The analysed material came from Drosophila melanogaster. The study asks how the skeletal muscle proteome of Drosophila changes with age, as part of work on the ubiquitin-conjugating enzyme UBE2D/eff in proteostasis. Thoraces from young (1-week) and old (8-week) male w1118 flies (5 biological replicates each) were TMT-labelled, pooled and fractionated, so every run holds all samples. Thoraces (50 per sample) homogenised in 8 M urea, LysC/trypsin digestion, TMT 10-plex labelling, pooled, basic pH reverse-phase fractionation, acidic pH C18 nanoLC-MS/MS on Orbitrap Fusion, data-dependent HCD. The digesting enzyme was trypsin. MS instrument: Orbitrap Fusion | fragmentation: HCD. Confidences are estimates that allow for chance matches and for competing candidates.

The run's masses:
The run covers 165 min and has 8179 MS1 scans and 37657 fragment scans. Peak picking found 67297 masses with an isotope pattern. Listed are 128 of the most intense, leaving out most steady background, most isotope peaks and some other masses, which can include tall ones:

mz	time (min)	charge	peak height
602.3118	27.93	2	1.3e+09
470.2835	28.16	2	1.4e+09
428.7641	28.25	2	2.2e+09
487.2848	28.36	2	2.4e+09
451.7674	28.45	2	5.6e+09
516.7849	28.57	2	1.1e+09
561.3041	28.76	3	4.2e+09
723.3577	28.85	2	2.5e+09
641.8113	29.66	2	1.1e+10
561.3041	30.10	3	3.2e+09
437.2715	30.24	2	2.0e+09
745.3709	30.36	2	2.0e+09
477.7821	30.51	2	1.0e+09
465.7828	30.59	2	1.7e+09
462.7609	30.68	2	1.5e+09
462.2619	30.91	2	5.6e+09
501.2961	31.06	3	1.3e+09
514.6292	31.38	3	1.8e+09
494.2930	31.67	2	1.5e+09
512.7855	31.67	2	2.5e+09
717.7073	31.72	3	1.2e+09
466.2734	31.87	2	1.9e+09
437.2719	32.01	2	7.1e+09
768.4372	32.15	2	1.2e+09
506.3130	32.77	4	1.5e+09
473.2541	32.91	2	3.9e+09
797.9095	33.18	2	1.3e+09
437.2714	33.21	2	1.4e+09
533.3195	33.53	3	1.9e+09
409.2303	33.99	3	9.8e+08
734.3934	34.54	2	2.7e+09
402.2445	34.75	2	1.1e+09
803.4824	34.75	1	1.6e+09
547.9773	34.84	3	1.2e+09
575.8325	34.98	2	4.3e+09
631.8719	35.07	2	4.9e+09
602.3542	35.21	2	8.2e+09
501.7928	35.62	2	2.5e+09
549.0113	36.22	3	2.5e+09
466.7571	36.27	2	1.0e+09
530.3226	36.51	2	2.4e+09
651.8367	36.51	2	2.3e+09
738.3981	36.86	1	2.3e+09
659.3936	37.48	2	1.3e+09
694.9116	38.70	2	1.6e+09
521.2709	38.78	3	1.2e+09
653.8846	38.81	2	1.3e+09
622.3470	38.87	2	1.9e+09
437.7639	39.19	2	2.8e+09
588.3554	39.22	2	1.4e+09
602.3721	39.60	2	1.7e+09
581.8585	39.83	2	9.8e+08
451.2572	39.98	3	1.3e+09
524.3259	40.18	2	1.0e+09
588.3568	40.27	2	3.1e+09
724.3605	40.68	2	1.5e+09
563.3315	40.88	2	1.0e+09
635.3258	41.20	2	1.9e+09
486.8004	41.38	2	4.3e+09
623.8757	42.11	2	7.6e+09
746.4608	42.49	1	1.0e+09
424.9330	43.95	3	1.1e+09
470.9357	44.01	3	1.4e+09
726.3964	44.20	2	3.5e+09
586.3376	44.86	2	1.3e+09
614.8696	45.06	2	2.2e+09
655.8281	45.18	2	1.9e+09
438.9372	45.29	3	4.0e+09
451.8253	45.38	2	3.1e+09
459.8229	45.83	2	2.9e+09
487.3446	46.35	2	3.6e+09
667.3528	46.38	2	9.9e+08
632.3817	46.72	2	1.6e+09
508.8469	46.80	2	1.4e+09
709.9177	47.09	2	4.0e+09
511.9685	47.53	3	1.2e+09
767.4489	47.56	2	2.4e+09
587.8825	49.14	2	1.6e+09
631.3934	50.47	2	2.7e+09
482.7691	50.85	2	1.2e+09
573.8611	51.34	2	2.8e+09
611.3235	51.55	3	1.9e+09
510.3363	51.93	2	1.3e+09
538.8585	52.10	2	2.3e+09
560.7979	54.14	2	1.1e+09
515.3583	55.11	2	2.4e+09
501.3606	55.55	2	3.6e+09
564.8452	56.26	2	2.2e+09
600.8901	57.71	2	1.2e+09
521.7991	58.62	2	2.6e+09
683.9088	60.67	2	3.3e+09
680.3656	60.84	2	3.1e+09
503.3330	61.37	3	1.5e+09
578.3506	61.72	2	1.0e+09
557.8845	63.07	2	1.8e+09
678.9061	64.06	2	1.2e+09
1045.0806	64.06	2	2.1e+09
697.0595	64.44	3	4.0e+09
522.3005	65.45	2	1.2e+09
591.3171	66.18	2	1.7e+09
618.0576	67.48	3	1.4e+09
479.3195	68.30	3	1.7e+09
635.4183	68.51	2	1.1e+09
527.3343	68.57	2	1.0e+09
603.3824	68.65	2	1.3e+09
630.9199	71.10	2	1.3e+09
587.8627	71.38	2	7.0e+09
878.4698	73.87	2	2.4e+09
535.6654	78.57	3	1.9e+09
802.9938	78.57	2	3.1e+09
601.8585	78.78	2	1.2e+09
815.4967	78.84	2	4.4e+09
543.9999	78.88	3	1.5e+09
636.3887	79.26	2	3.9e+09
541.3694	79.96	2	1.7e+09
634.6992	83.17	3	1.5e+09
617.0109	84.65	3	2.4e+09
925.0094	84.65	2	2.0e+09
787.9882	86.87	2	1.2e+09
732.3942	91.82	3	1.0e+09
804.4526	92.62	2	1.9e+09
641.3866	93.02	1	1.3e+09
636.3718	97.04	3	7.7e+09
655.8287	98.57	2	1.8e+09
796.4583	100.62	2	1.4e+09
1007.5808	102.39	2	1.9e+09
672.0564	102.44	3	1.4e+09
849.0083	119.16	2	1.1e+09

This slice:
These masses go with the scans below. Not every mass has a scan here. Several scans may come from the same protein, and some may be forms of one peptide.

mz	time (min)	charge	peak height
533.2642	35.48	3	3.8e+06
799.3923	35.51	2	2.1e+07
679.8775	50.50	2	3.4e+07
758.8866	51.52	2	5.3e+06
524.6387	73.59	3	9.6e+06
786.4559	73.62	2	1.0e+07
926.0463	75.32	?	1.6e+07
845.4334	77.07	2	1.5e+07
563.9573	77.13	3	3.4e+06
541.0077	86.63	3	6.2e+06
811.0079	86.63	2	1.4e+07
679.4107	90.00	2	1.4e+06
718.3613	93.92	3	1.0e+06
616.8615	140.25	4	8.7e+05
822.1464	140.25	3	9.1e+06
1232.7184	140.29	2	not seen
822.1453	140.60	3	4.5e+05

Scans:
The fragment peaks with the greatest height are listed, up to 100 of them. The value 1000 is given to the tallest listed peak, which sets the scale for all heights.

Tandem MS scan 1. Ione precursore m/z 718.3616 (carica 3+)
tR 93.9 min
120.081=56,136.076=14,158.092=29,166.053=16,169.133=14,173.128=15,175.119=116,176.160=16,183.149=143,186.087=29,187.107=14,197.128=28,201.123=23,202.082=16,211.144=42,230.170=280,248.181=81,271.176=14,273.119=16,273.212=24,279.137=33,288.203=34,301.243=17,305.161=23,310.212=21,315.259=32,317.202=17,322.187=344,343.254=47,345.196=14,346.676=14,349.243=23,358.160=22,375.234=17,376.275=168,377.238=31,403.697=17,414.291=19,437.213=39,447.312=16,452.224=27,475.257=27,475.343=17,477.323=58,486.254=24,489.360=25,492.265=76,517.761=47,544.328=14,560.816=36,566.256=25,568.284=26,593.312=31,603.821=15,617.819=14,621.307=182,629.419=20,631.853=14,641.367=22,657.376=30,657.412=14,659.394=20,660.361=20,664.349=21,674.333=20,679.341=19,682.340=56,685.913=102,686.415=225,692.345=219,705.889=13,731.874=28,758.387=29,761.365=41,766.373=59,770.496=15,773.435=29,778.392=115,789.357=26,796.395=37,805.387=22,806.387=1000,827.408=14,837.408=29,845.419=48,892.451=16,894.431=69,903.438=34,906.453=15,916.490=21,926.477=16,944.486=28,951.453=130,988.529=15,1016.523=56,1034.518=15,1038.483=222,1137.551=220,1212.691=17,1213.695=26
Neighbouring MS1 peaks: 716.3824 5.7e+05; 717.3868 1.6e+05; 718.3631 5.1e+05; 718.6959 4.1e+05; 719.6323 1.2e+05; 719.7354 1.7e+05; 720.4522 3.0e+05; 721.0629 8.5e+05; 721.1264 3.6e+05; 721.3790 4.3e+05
Putative IDs:
  (+229.16)-FDEANPIVSGGASIEDFR (99%)
Fragment matches:
120.081  immonium F
158.092  y1-NH3
173.128  internal SI-CO
175.119  y1
183.149  internal PI-CO
186.087  internal AN
187.107  internal VS
201.123  internal SI
202.082  internal SGG
211.144  internal PI
230.170  whole tag
273.119  internal SGGA
305.161  y2-NH3
310.212  internal PIV
322.187  y2
349.243  a1
358.160  internal IED
377.238  b1
437.213  y3
492.265  b2
566.256  y4
593.312  a3
621.307  b3
664.349  a4
674.333  b4-H2O
679.341  y5
692.345  b4
766.373  y6
778.392  a5
789.357  b5-NH3
806.387  b5
837.408  y7
894.431  y8
903.438  b6
951.453  y9
988.529  a7
1016.523  b7
1038.483  y10
1137.551  y11

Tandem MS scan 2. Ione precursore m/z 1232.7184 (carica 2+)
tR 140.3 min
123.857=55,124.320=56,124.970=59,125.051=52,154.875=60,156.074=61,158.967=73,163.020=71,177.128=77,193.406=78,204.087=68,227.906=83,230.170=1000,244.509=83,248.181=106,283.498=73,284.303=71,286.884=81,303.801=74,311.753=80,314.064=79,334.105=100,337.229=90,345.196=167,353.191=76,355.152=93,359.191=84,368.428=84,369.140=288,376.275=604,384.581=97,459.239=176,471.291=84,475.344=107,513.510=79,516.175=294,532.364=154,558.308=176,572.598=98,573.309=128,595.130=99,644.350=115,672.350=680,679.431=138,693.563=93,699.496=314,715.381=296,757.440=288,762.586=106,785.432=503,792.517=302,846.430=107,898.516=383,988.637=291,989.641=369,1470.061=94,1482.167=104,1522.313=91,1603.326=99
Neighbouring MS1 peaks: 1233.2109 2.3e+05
Putative IDs:
  (+229.16)-DNVNIIYNTSLPVIFGVK(+229.16) (99%)
Fragment matches:
230.170  whole tag
345.196  b1
376.275  y1
459.239  b2
475.344  y2
532.364  y3
558.308  b3
672.350  b4
679.431  y4
757.440  a5
785.432  b5
792.517  y5
898.516  b6
988.637  y7

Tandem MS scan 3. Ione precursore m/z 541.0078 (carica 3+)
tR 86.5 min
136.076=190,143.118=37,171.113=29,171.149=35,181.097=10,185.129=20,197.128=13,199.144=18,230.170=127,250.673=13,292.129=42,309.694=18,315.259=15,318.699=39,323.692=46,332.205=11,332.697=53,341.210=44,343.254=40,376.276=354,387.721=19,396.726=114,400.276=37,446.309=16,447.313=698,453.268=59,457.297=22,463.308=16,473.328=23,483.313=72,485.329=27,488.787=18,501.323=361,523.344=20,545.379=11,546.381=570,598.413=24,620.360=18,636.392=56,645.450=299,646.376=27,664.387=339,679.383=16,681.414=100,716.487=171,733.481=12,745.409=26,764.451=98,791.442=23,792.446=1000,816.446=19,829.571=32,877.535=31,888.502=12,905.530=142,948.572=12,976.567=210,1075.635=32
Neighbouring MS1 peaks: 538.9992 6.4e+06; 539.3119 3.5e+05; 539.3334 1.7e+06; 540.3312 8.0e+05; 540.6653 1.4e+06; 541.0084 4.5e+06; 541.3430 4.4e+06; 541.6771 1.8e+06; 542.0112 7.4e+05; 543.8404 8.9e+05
Putative IDs:
  (+229.16)-IGTYQIAVVAK(+229.16) (99%)
Fragment matches:
136.076  immonium Y
143.118  internal AV-CO
171.113  internal AV
171.149  internal VV-CO
185.129  internal IA
199.144  internal VV
230.170  whole tag
292.129  internal YQ
315.259  a1
343.254  b1
376.276  y1
400.276  b2
447.313  y2
473.328  a3
483.313  b3-H2O
501.323  b3
546.381  y3
636.392  a4
645.450  y4
646.376  b4-H2O
664.387  b4
716.487  y5
764.451  a5
792.446  b5
829.571  y6
877.535  a6
888.502  b6-NH3
905.530  b6
948.572  a7
976.567  b7
1075.635  b8

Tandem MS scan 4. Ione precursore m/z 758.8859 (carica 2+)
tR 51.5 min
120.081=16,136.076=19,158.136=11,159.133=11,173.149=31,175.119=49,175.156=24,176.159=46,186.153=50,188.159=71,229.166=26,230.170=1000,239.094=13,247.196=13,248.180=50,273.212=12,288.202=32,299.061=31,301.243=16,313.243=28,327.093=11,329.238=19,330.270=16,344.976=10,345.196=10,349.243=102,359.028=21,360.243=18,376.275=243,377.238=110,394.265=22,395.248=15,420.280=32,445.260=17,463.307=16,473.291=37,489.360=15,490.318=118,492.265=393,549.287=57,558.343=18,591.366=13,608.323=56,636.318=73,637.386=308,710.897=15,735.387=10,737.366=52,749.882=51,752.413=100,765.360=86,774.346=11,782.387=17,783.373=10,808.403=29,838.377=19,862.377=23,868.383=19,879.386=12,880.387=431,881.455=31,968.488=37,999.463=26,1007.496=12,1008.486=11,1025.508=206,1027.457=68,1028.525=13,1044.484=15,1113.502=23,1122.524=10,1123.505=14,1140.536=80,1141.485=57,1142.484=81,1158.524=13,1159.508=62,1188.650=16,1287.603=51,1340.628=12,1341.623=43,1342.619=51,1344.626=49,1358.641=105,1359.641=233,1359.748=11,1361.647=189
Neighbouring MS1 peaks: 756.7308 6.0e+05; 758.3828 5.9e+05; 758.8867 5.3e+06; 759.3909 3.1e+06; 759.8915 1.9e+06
Putative IDs:
  (+229.16)-FDGSEDFNK(+229.16) (99%)
Fragment matches:
120.081  immonium F
230.170  whole tag
349.243  a1
376.275  y1
377.238  b1
473.291  y2-NH3
490.318  y2
492.265  b2
549.287  b3
608.323  a4
636.318  b4
637.386  y3
735.387  y4-NH3
737.366  a5
749.882  p-H2O^2+
752.413  y4
765.360  b5
862.377  b6-H2O
880.387  b6
881.455  y5
968.488  y6
999.463  a7
1007.496  y7-H2O
1008.486  y7-NH3
1025.508  y7
1027.457  b7
1122.524  y8-H2O
1140.536  y8

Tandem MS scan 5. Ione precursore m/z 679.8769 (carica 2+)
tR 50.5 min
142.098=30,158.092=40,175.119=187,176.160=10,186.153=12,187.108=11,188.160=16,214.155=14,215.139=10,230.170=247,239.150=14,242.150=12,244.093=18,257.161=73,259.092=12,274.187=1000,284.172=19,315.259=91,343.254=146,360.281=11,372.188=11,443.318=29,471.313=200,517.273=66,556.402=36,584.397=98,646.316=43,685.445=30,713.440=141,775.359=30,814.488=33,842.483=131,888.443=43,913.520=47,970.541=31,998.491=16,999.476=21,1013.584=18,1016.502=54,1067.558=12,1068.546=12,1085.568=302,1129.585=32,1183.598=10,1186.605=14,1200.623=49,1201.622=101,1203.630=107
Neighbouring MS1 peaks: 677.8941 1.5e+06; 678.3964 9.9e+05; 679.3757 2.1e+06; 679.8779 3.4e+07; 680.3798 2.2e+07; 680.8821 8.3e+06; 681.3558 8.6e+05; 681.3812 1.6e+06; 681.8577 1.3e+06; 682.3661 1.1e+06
Putative IDs:
  (+229.16)-LQLEEAGDVR (99%)
Fragment matches:
158.092  y1-NH3
175.119  y1
214.155  internal QL-CO
230.170  whole tag
242.150  internal QL
244.093  internal AGD
257.161  y2-NH3
259.092  internal EE
274.187  y2
315.259  a1
343.254  b1
372.188  y3-NH3
443.318  a2
471.313  b2
517.273  y5
556.402  a3
584.397  b3
646.316  y6
685.445  a4
713.440  b4
775.359  y7
814.488  a5
842.483  b5
888.443  y8
913.520  b6
970.541  b7
998.491  y9-H2O
999.476  y9-NH3
1016.502  y9
1067.558  b8-H2O
1068.546  b8-NH3
1085.568  b8

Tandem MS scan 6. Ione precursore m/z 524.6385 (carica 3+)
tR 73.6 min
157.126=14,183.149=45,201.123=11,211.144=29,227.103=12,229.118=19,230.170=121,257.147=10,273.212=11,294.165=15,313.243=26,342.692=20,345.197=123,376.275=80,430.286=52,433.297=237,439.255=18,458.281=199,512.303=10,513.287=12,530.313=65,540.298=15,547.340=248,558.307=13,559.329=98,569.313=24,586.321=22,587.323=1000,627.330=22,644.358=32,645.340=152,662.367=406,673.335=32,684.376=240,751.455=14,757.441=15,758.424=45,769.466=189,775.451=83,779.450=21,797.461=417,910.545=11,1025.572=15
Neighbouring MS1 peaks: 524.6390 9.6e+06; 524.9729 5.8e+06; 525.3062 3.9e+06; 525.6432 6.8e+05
Putative IDs:
  (+229.16)-DLEPLIDNGK(+229.16) (99%)
Fragment matches:
183.149  internal PL-CO
201.123  internal ID-CO
211.144  internal PL
227.103  internal EP
229.118  internal ID
230.170  whole tag
345.197  b1
376.275  y1
430.286  a2
433.297  y2
439.255  internal PLID
458.281  b2
530.313  y3-NH3
547.340  y3
559.329  a3
569.313  b3-H2O
587.323  b3
644.358  y4-H2O
645.340  y4-NH3
662.367  y4
684.376  b4
757.441  y5-H2O
758.424  y5-NH3
769.466  a5
775.451  y5
779.450  b5-H2O
797.461  b5
910.545  b6
1025.572  b7

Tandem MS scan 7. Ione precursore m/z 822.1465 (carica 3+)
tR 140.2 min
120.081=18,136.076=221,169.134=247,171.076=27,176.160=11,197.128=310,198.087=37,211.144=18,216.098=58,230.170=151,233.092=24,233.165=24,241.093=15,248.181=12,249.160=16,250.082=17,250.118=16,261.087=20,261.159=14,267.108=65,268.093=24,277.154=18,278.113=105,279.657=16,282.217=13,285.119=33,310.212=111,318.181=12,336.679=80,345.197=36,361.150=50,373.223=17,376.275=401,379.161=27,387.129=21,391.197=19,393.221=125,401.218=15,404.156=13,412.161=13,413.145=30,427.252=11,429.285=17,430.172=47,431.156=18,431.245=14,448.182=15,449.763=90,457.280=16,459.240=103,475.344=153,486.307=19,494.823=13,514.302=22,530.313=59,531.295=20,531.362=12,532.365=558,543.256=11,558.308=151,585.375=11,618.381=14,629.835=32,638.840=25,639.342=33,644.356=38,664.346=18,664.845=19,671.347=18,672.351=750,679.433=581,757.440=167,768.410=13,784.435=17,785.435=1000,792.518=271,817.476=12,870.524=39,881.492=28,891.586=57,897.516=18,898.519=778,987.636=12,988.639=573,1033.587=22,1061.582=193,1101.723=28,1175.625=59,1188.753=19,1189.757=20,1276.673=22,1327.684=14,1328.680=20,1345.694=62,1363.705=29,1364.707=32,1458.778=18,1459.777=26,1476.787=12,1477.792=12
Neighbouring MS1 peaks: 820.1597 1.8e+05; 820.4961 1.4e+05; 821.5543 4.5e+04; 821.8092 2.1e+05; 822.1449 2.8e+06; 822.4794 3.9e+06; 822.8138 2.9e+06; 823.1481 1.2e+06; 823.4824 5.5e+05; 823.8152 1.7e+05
Same neutral mass as scan 2, at another charge and at about the same time. Recurring here: that scan's b5, b6, y1, y2, y3, y4, y5 and y7.
Putative IDs:
  (+229.16)-DNVNIIYNTSLPVIFGVK(+229.16) (99%)
Fragment matches:
120.081  immonium F
136.076  immonium Y
169.134  internal PV-CO
197.128  internal PV
198.087  internal NT-H2O
211.144  internal LP
216.098  internal NT
230.170  whole tag
233.165  internal IF-CO
249.160  internal IY-CO
250.118  internal YN-CO
261.159  internal IF
277.154  internal IY
278.113  internal YN
310.212  internal LPV
318.181  internal IFG
345.197  b1
361.150  internal YNT-H2O
376.275  y1
379.161  internal YNT
391.197  internal IYN
431.245  a2
457.280  internal PVIF
459.240  b2
475.344  y2
486.307  y7-NH3^2+
494.823  y7^2+
514.302  internal PVIFG
530.313  a3
532.365  y3
558.308  b3
644.356  a4
672.351  b4
679.433  y4
757.440  a5
768.410  b5-NH3
785.435  b5
792.518  y5
870.524  a6
881.492  b6-NH3
891.586  y6
898.519  b6
988.639  y7
1033.587  a7
1061.582  b7
1101.723  y8
1175.625  b8
1188.753  y9
1189.757  y9 M+1
1276.673  b9
1345.694  b10-H2O
1363.705  b10
1364.707  b10 M+1
1458.778  b11-H2O
1459.777  b11-H2O M+1
1476.787  b11
1477.792  b11 M+1

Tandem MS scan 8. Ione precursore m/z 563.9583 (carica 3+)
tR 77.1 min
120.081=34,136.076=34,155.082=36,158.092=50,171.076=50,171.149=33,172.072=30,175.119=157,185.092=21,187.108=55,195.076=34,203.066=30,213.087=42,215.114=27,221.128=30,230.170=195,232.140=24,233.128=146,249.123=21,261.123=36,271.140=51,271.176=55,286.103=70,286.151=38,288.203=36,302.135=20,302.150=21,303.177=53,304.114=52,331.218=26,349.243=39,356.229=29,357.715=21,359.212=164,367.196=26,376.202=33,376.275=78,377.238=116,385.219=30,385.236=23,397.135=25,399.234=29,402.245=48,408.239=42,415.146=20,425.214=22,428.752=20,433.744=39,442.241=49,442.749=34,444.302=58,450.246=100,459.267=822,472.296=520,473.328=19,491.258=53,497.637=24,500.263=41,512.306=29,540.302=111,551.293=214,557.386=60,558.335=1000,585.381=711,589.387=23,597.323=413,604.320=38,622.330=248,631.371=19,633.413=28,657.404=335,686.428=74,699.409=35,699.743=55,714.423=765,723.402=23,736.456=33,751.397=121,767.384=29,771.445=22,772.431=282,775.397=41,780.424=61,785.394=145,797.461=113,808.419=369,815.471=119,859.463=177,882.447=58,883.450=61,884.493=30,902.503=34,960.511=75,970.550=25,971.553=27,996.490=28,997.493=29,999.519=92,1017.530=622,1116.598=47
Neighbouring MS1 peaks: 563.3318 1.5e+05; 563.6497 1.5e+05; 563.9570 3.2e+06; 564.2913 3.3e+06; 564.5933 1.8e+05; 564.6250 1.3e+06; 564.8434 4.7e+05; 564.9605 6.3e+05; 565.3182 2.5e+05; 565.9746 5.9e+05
Putative IDs:
  (+229.16)-FYGPGGPYATFAGR (99%)
Fragment matches:
120.081  immonium F
136.076  immonium Y
158.092  y1-NH3
175.119  y1
215.114  y2-NH3
230.170  whole tag
232.140  y2
286.151  y3-NH3
303.177  y3
349.243  a1
377.238  b1
450.246  y4
512.306  a2
540.302  b2
551.293  y5
597.323  b3
604.320  y6-H2O
622.330  y6
723.402  a5
751.397  b5
767.384  y7-H2O
780.424  a6
785.394  y7
808.419  b6
882.447  y8
883.450  y8 M+1
996.490  y10
997.493  y10 M+1

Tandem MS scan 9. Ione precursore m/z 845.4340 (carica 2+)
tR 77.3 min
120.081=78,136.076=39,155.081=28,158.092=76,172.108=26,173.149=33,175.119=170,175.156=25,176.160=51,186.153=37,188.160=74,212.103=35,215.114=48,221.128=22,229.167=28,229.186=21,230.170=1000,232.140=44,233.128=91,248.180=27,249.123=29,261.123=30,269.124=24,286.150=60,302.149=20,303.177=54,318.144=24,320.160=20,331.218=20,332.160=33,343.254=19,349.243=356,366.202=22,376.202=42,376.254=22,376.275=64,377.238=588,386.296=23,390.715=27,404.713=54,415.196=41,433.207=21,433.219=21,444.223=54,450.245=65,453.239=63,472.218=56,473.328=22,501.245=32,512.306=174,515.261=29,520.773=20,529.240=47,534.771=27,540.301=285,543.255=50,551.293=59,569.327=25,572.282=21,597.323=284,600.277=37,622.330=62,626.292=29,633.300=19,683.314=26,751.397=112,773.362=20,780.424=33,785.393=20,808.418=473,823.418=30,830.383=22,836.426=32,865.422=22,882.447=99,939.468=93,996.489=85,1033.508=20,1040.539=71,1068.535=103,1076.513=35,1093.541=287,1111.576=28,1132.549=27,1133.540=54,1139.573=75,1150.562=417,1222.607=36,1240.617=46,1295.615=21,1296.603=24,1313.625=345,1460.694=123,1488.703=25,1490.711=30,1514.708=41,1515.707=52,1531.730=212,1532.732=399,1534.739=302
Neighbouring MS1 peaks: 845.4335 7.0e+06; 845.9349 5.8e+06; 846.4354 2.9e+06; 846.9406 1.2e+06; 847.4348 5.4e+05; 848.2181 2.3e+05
Same neutral mass as scan 8, in a different charge state and at about the same time. Recurring here: that scan's y2, y3, y4, y5, y6, y7, y8 and y10.
Putative IDs:
  (+229.16)-FYGPGGPYATFAGR (99%)
Fragment matches:
120.081  immonium F
136.076  immonium Y
155.081  internal GP
158.092  y1-NH3
175.119  y1
212.103  internal GPG
215.114  y2-NH3
221.128  internal TF-CO
230.170  whole tag
232.140  y2
233.128  internal PY-CO
249.123  internal TF
261.123  internal PY
269.124  internal GPGG
286.150  y3-NH3
302.149  internal ATF-H2O
303.177  y3
318.144  internal YGP
320.160  internal ATF
332.160  internal PYA
349.243  a1
377.238  b1
433.207  internal PYAT
433.219  y4-NH3
450.245  y4
472.218  internal PGGPY
512.306  a2
540.301  b2
543.255  internal PGGPYA
551.293  y5
569.327  a3
597.323  b3
622.330  y6
751.397  b5
780.424  a6
785.393  y7
808.418  b6
836.426  p-H2O^2+
865.422  y8-NH3
882.447  y8
939.468  y9
996.489  y10
1040.539  a8
1068.535  b8
1076.513  y11-NH3
1093.541  y11
1111.576  a9
1132.549  y12-H2O
1133.540  y12-NH3
1139.573  b9
1150.562  y12
1222.607  b10-H2O
1240.617  b10
1295.615  y13-H2O
1296.603  y13-NH3
1313.625  y13

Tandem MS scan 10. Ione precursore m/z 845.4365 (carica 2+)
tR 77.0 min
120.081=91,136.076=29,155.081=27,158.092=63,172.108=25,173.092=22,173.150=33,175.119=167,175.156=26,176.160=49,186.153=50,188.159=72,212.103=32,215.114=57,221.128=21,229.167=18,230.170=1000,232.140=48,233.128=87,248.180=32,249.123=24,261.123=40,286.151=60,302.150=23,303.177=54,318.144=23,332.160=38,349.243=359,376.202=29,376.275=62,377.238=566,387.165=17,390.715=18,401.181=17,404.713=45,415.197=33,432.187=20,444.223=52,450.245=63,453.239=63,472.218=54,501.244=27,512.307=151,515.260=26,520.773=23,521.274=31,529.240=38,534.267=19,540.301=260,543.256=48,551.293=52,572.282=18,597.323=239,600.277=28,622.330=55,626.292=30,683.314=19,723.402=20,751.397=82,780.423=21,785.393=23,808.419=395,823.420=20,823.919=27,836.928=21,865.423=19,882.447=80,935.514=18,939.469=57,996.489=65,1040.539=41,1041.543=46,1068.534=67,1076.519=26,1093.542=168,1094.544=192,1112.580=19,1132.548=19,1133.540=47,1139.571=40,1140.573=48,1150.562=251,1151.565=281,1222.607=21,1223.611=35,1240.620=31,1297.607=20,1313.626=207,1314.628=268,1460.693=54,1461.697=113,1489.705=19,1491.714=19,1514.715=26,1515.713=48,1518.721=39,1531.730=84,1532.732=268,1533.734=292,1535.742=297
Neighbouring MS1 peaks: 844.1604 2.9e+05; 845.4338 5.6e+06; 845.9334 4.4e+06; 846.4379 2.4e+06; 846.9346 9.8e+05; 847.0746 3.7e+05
The same precursor as scan 9 and at about the same time. The peaks in common include that scan's y6, y7, y8, y9, y10, y11, y12 and y13.
Putative IDs:
  (+229.16)-FYGPGGPYATFAGR (99%)
Fragment matches:
120.081  immonium F
136.076  immonium Y
155.081  internal GP
158.092  y1-NH3
173.092  internal AT
175.119  y1
212.103  internal GPG
215.114  y2-NH3
221.128  internal TF-CO
230.170  whole tag
232.140  y2
233.128  internal PY-CO
249.123  internal TF
261.123  internal PY
286.151  y3-NH3
303.177  y3
318.144  internal YGP
332.160  internal PYA
349.243  a1
377.238  b1
450.245  y4
472.218  internal PGGPY
512.307  a2
534.267  y5-NH3
540.301  b2
543.256  internal PGGPYA
551.293  y5
597.323  b3
622.330  y6
723.402  a5
751.397  b5
780.423  a6
785.393  y7
808.419  b6
865.423  y8-NH3
882.447  y8
939.469  y9
996.489  y10
1040.539  a8
1041.543  a8 M+1
1068.534  b8
1076.519  y11-NH3
1093.542  y11
1094.544  y11 M+1
1132.548  y12-H2O
1133.540  y12-NH3
1139.571  b9
1140.573  b9 M+1
1150.562  y12
1151.565  y12 M+1
1222.607  b10-H2O
1240.620  b10
1313.626  y13
1314.628  y13 M+1

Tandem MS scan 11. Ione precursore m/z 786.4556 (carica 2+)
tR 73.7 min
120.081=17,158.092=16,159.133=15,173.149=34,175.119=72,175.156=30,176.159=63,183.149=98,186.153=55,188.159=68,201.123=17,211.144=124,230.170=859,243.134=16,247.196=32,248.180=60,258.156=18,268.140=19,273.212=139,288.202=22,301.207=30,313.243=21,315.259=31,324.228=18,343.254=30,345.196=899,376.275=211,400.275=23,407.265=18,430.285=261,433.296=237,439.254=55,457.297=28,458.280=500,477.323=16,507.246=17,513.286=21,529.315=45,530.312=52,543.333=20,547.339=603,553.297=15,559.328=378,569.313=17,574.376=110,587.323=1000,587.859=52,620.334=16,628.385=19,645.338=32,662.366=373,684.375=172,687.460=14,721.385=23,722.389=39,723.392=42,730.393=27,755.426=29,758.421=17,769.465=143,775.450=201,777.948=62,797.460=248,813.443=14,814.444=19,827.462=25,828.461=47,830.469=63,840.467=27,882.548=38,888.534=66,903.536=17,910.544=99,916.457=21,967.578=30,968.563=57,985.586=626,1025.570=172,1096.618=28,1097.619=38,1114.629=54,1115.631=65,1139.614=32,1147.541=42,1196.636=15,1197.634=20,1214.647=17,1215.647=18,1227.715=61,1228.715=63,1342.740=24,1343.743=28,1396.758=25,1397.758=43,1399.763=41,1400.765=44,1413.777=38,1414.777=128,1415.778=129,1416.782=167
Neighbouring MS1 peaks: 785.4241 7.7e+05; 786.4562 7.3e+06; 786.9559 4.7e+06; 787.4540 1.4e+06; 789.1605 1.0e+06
Same neutral mass as scan 6, at another charge and at about the same time. Recurring here: scan 6's b5, b6, b7, y1, y2, y3, y4 and y5.
Putative IDs:
  (+229.16)-DLEPLIDNGK(+229.16) (99%)
Fragment matches:
183.149  internal PL-CO
211.144  internal PL
230.170  whole tag
243.134  internal LE
324.228  internal PLI
345.196  b1
376.275  y1
430.285  a2
433.296  y2
439.254  internal PLID
458.280  b2
530.312  y3-NH3
547.339  y3
553.297  internal PLIDN
559.328  a3
569.313  b3-H2O
587.323  b3
645.338  y4-NH3
662.366  y4
684.375  b4
758.421  y5-NH3
769.465  a5
775.450  y5
777.948  p-NH3^2+
797.460  b5
882.548  a6
888.534  y6
910.544  b6
967.578  y7-H2O
968.563  y7-NH3
985.586  y7
1025.570  b7
1096.618  y8-H2O
1097.619  y8-H2O M+1
1114.629  y8
1115.631  y8 M+1
1139.614  b8
1196.636  b9
1197.634  b9 M+1
1227.715  y9
1228.715  y9 M+1

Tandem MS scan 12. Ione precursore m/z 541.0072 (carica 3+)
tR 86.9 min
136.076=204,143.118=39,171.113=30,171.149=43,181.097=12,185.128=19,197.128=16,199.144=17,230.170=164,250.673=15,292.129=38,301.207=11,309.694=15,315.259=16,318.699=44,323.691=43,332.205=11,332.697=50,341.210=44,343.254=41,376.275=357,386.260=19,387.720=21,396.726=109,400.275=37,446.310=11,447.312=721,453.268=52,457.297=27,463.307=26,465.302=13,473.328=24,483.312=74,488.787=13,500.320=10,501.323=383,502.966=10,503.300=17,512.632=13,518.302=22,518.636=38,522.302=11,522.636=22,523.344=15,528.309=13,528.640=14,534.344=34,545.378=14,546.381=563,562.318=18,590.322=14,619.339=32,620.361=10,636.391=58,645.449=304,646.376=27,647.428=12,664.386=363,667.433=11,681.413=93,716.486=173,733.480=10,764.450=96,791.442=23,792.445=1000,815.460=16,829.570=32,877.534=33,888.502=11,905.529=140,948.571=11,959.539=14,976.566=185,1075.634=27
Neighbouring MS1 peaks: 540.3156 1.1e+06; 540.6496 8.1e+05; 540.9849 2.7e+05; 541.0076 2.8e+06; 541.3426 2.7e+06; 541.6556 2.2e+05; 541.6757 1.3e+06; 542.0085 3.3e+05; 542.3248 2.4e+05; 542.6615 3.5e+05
The same precursor as scan 3 and at about the same time. The peaks in common include that scan's b7, b8, y1, y2, y3, y4, y5 and y6.
Putative IDs:
  (+229.16)-IGTYQIAVVAK(+229.16) (99%)
Fragment matches:
136.076  immonium Y
143.118  internal AV-CO
171.113  internal AV
171.149  internal VV-CO
185.128  internal IA
199.144  internal VV
230.170  whole tag
292.129  internal YQ
315.259  a1
343.254  b1
376.275  y1
400.275  b2
447.312  y2
473.328  a3
483.312  b3-H2O
501.323  b3
546.381  y3
636.391  a4
645.449  y4
646.376  b4-H2O
664.386  b4
716.486  y5
764.450  a5
792.445  b5
829.570  y6
877.534  a6
888.502  b6-NH3
905.529  b6
948.571  a7
959.539  b7-NH3
976.566  b7
1075.634  b8

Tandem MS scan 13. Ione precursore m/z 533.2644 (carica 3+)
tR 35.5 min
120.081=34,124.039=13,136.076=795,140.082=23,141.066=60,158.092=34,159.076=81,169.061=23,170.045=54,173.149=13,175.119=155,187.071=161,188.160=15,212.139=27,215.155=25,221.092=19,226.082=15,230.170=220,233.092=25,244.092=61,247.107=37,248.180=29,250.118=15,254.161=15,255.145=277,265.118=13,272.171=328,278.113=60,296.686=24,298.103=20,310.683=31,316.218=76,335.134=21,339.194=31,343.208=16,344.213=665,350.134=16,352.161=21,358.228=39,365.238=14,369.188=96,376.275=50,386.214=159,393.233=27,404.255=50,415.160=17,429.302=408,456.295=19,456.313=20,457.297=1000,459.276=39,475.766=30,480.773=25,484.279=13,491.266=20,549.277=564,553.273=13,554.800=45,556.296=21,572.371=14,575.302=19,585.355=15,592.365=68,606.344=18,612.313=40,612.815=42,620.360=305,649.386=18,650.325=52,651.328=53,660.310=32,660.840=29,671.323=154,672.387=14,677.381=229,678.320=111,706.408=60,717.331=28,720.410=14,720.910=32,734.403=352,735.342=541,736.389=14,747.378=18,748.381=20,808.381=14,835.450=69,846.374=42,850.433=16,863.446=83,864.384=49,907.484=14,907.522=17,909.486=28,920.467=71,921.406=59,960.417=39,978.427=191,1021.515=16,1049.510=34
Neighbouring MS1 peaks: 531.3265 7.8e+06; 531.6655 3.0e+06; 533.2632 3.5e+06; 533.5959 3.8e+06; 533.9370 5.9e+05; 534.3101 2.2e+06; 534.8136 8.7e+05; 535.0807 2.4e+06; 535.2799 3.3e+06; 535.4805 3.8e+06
Putative IDs:
  (+229.16)-NIYGGEGEYNPR (99%)
Fragment matches:
136.076  immonium Y
158.092  y1-NH3
159.076  internal GE-CO
169.061  internal GE-H2O
175.119  y1
187.071  internal GE
221.092  internal YG
226.082  internal GGE-H2O
230.170  whole tag
244.092  internal GGE
250.118  internal YN-CO
254.161  y2-H2O
255.145  y2-NH3
272.171  y2
278.113  internal YN
316.218  a1
344.213  b1
350.134  internal GEY
369.188  y3-NH3
386.214  y3
429.302  a2
457.297  b2
549.277  y4
592.365  a3
620.360  b3
649.386  a4
660.310  y5-H2O
677.381  b4
678.320  y5
706.408  a5
717.331  y6-H2O
734.403  b5
735.342  y6
835.450  a6
846.374  y7-H2O
863.446  b6
864.384  y7
920.467  b7
921.406  y8
960.417  y9-H2O
978.427  y9
1021.515  a8
1049.510  b8

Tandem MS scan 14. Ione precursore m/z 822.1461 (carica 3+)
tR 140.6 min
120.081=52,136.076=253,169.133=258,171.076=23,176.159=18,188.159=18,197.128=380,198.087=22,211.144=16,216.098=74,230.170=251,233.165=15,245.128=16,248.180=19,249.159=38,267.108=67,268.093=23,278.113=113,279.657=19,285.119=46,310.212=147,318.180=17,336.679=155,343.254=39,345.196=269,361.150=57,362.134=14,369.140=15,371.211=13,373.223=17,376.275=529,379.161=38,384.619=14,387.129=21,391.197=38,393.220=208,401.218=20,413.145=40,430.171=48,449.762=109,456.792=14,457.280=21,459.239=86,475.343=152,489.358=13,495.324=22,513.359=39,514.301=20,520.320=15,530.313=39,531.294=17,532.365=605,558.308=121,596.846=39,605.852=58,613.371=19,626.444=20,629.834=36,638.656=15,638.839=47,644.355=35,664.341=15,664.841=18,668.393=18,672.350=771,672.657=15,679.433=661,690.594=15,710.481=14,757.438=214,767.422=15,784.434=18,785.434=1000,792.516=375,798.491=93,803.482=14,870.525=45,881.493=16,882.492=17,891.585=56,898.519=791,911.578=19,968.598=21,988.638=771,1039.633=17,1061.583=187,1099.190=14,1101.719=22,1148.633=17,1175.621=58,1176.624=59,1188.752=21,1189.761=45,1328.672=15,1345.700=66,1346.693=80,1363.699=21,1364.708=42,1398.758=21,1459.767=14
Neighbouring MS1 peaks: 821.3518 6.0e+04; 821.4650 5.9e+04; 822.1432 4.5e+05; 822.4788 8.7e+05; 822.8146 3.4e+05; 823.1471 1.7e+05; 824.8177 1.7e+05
The same precursor as scan 7 and at about the same time. Shared peaks include that scan's y2, y3, y4, y5, y6, y7, y8 and y9.
Putative IDs:
  (+229.16)-DNVNIIYNTSLPVIFGVK(+229.16) (99%)
Fragment matches:
120.081  immonium F
136.076  immonium Y
169.133  internal PV-CO
197.128  internal PV
198.087  internal NT-H2O
211.144  internal LP
216.098  internal NT
230.170  whole tag
278.113  internal YN
310.212  internal LPV
318.180  internal IFG
345.196  b1
361.150  internal YNT-H2O
376.275  y1
379.161  internal YNT
391.197  internal IYN
457.280  internal PVIF
459.239  b2
475.343  y2
514.301  internal PVIFG
530.313  a3
532.365  y3
558.308  b3
613.371  internal PVIFGV
644.355  a4
672.350  b4
679.433  y4
757.438  a5
767.422  b5-H2O
785.434  b5
792.516  y5
870.525  a6
881.493  b6-NH3
882.492  b6-NH3 M+1
891.585  y6
898.519  b6
988.638  y7
1061.583  b7
1101.719  y8
1175.621  b8
1176.624  b8 M+1
1188.752  y9
1345.700  b10-H2O
1346.693  b10-H2O M+1
1363.699  b10
1459.767  b11-NH3

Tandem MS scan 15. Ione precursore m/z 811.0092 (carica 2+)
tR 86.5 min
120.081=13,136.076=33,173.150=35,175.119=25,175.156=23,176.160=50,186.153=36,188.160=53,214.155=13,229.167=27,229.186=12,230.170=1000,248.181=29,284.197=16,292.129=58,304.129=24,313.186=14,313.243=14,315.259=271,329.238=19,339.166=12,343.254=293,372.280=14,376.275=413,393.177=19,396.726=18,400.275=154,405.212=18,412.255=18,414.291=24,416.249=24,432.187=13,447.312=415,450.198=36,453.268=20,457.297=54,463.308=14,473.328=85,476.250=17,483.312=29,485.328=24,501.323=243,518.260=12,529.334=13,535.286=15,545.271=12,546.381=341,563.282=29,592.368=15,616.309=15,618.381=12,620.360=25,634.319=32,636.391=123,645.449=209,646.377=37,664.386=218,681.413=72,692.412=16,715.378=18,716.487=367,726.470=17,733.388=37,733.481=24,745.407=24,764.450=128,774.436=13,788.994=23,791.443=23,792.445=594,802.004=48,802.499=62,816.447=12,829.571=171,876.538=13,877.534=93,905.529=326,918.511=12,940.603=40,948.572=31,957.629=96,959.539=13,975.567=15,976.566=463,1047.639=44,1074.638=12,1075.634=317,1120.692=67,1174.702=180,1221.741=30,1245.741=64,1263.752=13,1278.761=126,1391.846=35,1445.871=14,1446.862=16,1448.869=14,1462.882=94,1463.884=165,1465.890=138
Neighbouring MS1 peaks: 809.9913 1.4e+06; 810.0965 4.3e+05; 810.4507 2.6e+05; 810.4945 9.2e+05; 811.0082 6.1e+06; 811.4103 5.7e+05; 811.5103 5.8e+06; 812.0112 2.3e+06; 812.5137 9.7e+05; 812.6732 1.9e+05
Same neutral mass as scan 3, in a different charge state and at about the same time. The peaks in common include scan 3's b7, b8, y1, y2, y3, y4, y5 and y6.
Putative IDs:
  (+229.16)-IGTYQIAVVAK(+229.16) (99%)
Fragment matches:
136.076  immonium Y
230.170  whole tag
284.197  internal IAV
292.129  internal YQ
313.186  internal QIA
315.259  a1
343.254  b1
372.280  a2
376.275  y1
393.177  internal TYQ
400.275  b2
405.212  internal YQI
412.255  internal QIAV
447.312  y2
450.198  internal GTYQ
473.328  a3
476.250  internal YQIA
483.312  b3-H2O
501.323  b3
546.381  y3
636.391  a4
645.449  y4
646.377  b4-H2O
664.386  b4
716.487  y5
764.450  a5
774.436  b5-H2O
792.445  b5
802.004  p-H2O^2+
802.499  p-NH3^2+
829.571  y6
877.534  a6
905.529  b6
940.603  y7-NH3
948.572  a7
957.629  y7
959.539  b7-NH3
976.566  b7
1047.639  a8
1075.634  b8
1120.692  y8
1174.702  b9
1221.741  y9
1245.741  b10
1278.761  y10

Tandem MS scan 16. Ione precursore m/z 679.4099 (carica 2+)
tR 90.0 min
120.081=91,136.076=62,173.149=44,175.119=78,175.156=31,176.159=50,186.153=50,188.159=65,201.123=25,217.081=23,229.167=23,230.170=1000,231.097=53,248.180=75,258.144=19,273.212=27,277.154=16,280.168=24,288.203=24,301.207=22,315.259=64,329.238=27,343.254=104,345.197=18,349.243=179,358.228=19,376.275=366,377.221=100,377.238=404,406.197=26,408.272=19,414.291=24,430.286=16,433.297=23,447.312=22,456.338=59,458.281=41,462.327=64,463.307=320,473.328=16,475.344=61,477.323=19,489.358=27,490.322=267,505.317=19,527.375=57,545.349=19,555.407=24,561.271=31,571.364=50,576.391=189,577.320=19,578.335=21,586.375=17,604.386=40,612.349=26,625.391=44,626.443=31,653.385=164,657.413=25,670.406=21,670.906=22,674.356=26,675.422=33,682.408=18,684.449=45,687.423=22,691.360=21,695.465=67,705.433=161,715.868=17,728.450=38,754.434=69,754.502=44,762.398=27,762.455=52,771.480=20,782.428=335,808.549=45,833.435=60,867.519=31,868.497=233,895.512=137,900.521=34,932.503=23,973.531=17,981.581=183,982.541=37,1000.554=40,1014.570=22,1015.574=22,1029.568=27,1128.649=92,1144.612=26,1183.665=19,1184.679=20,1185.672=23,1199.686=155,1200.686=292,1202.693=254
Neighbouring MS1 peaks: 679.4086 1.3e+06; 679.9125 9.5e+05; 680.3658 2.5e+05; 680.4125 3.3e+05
Putative IDs:
  (+229.16)-FLYEISK(+229.16) (99%)
Fragment matches:
120.081  immonium F
136.076  immonium Y
201.123  internal IS
230.170  whole tag
277.154  internal LY
349.243  a1
376.275  y1
377.238  b1
406.197  internal LYE
462.327  a2
463.307  y2
490.322  b2
576.391  y3
625.391  a3
653.385  b3
670.406  p-H2O^2+
670.906  p-H2O^2+ M+1
687.423  y4-H2O
705.433  y4
754.434  a4
782.428  b4
867.519  a5
868.497  y5
895.512  b5
981.581  y6
982.541  b6

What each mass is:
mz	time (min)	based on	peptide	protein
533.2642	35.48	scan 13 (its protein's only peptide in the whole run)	(+229.16)-NIYGGEGEYNPR	GstE13 (rests on one peptide)
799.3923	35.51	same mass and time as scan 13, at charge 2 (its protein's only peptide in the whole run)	(+229.16)-NIYGGEGEYNPR	GstE13 (rests on one peptide)
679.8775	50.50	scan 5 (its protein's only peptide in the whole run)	(+229.16)-LQLEEAGDVR	PMP34 (rests on one peptide)
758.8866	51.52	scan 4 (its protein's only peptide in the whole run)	(+229.16)-FDGSEDFNK(+229.16)	GH05177p (Q9W302) (rests on one peptide)
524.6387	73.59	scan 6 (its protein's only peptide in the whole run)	(+229.16)-DLEPLIDNGK(+229.16)	CG7611 (rests on one peptide)
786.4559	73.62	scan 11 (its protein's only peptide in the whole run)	(+229.16)-DLEPLIDNGK(+229.16)	CG7611 (rests on one peptide)
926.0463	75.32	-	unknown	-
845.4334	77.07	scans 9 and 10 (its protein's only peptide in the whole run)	(+229.16)-FYGPGGPYATFAGR	MSBP (rests on one peptide)
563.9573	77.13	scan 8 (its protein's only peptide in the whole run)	(+229.16)-FYGPGGPYATFAGR	MSBP (rests on one peptide)
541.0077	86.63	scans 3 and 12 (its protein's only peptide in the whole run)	(+229.16)-IGTYQIAVVAK(+229.16)	CG11334 (rests on one peptide)
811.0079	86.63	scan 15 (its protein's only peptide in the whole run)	(+229.16)-IGTYQIAVVAK(+229.16)	CG11334 (rests on one peptide)
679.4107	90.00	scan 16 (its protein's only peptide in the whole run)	(+229.16)-FLYEISK(+229.16)	DAAM (rests on one peptide)
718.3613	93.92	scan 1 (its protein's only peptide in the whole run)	(+229.16)-FDEANPIVSGGASIEDFR	GH15728p (Q9W0D3) (rests on one peptide)
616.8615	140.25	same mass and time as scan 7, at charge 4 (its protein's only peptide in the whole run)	(+229.16)-DNVNIIYNTSLPVIFGVK(+229.16)	Sqor (rests on one peptide)
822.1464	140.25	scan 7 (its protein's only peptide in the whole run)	(+229.16)-DNVNIIYNTSLPVIFGVK(+229.16)	Sqor (rests on one peptide)
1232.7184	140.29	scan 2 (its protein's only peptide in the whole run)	(+229.16)-DNVNIIYNTSLPVIFGVK(+229.16)	Sqor (rests on one peptide)
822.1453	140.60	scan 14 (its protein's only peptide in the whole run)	(+229.16)-DNVNIIYNTSLPVIFGVK(+229.16)	Sqor (rests on one peptide)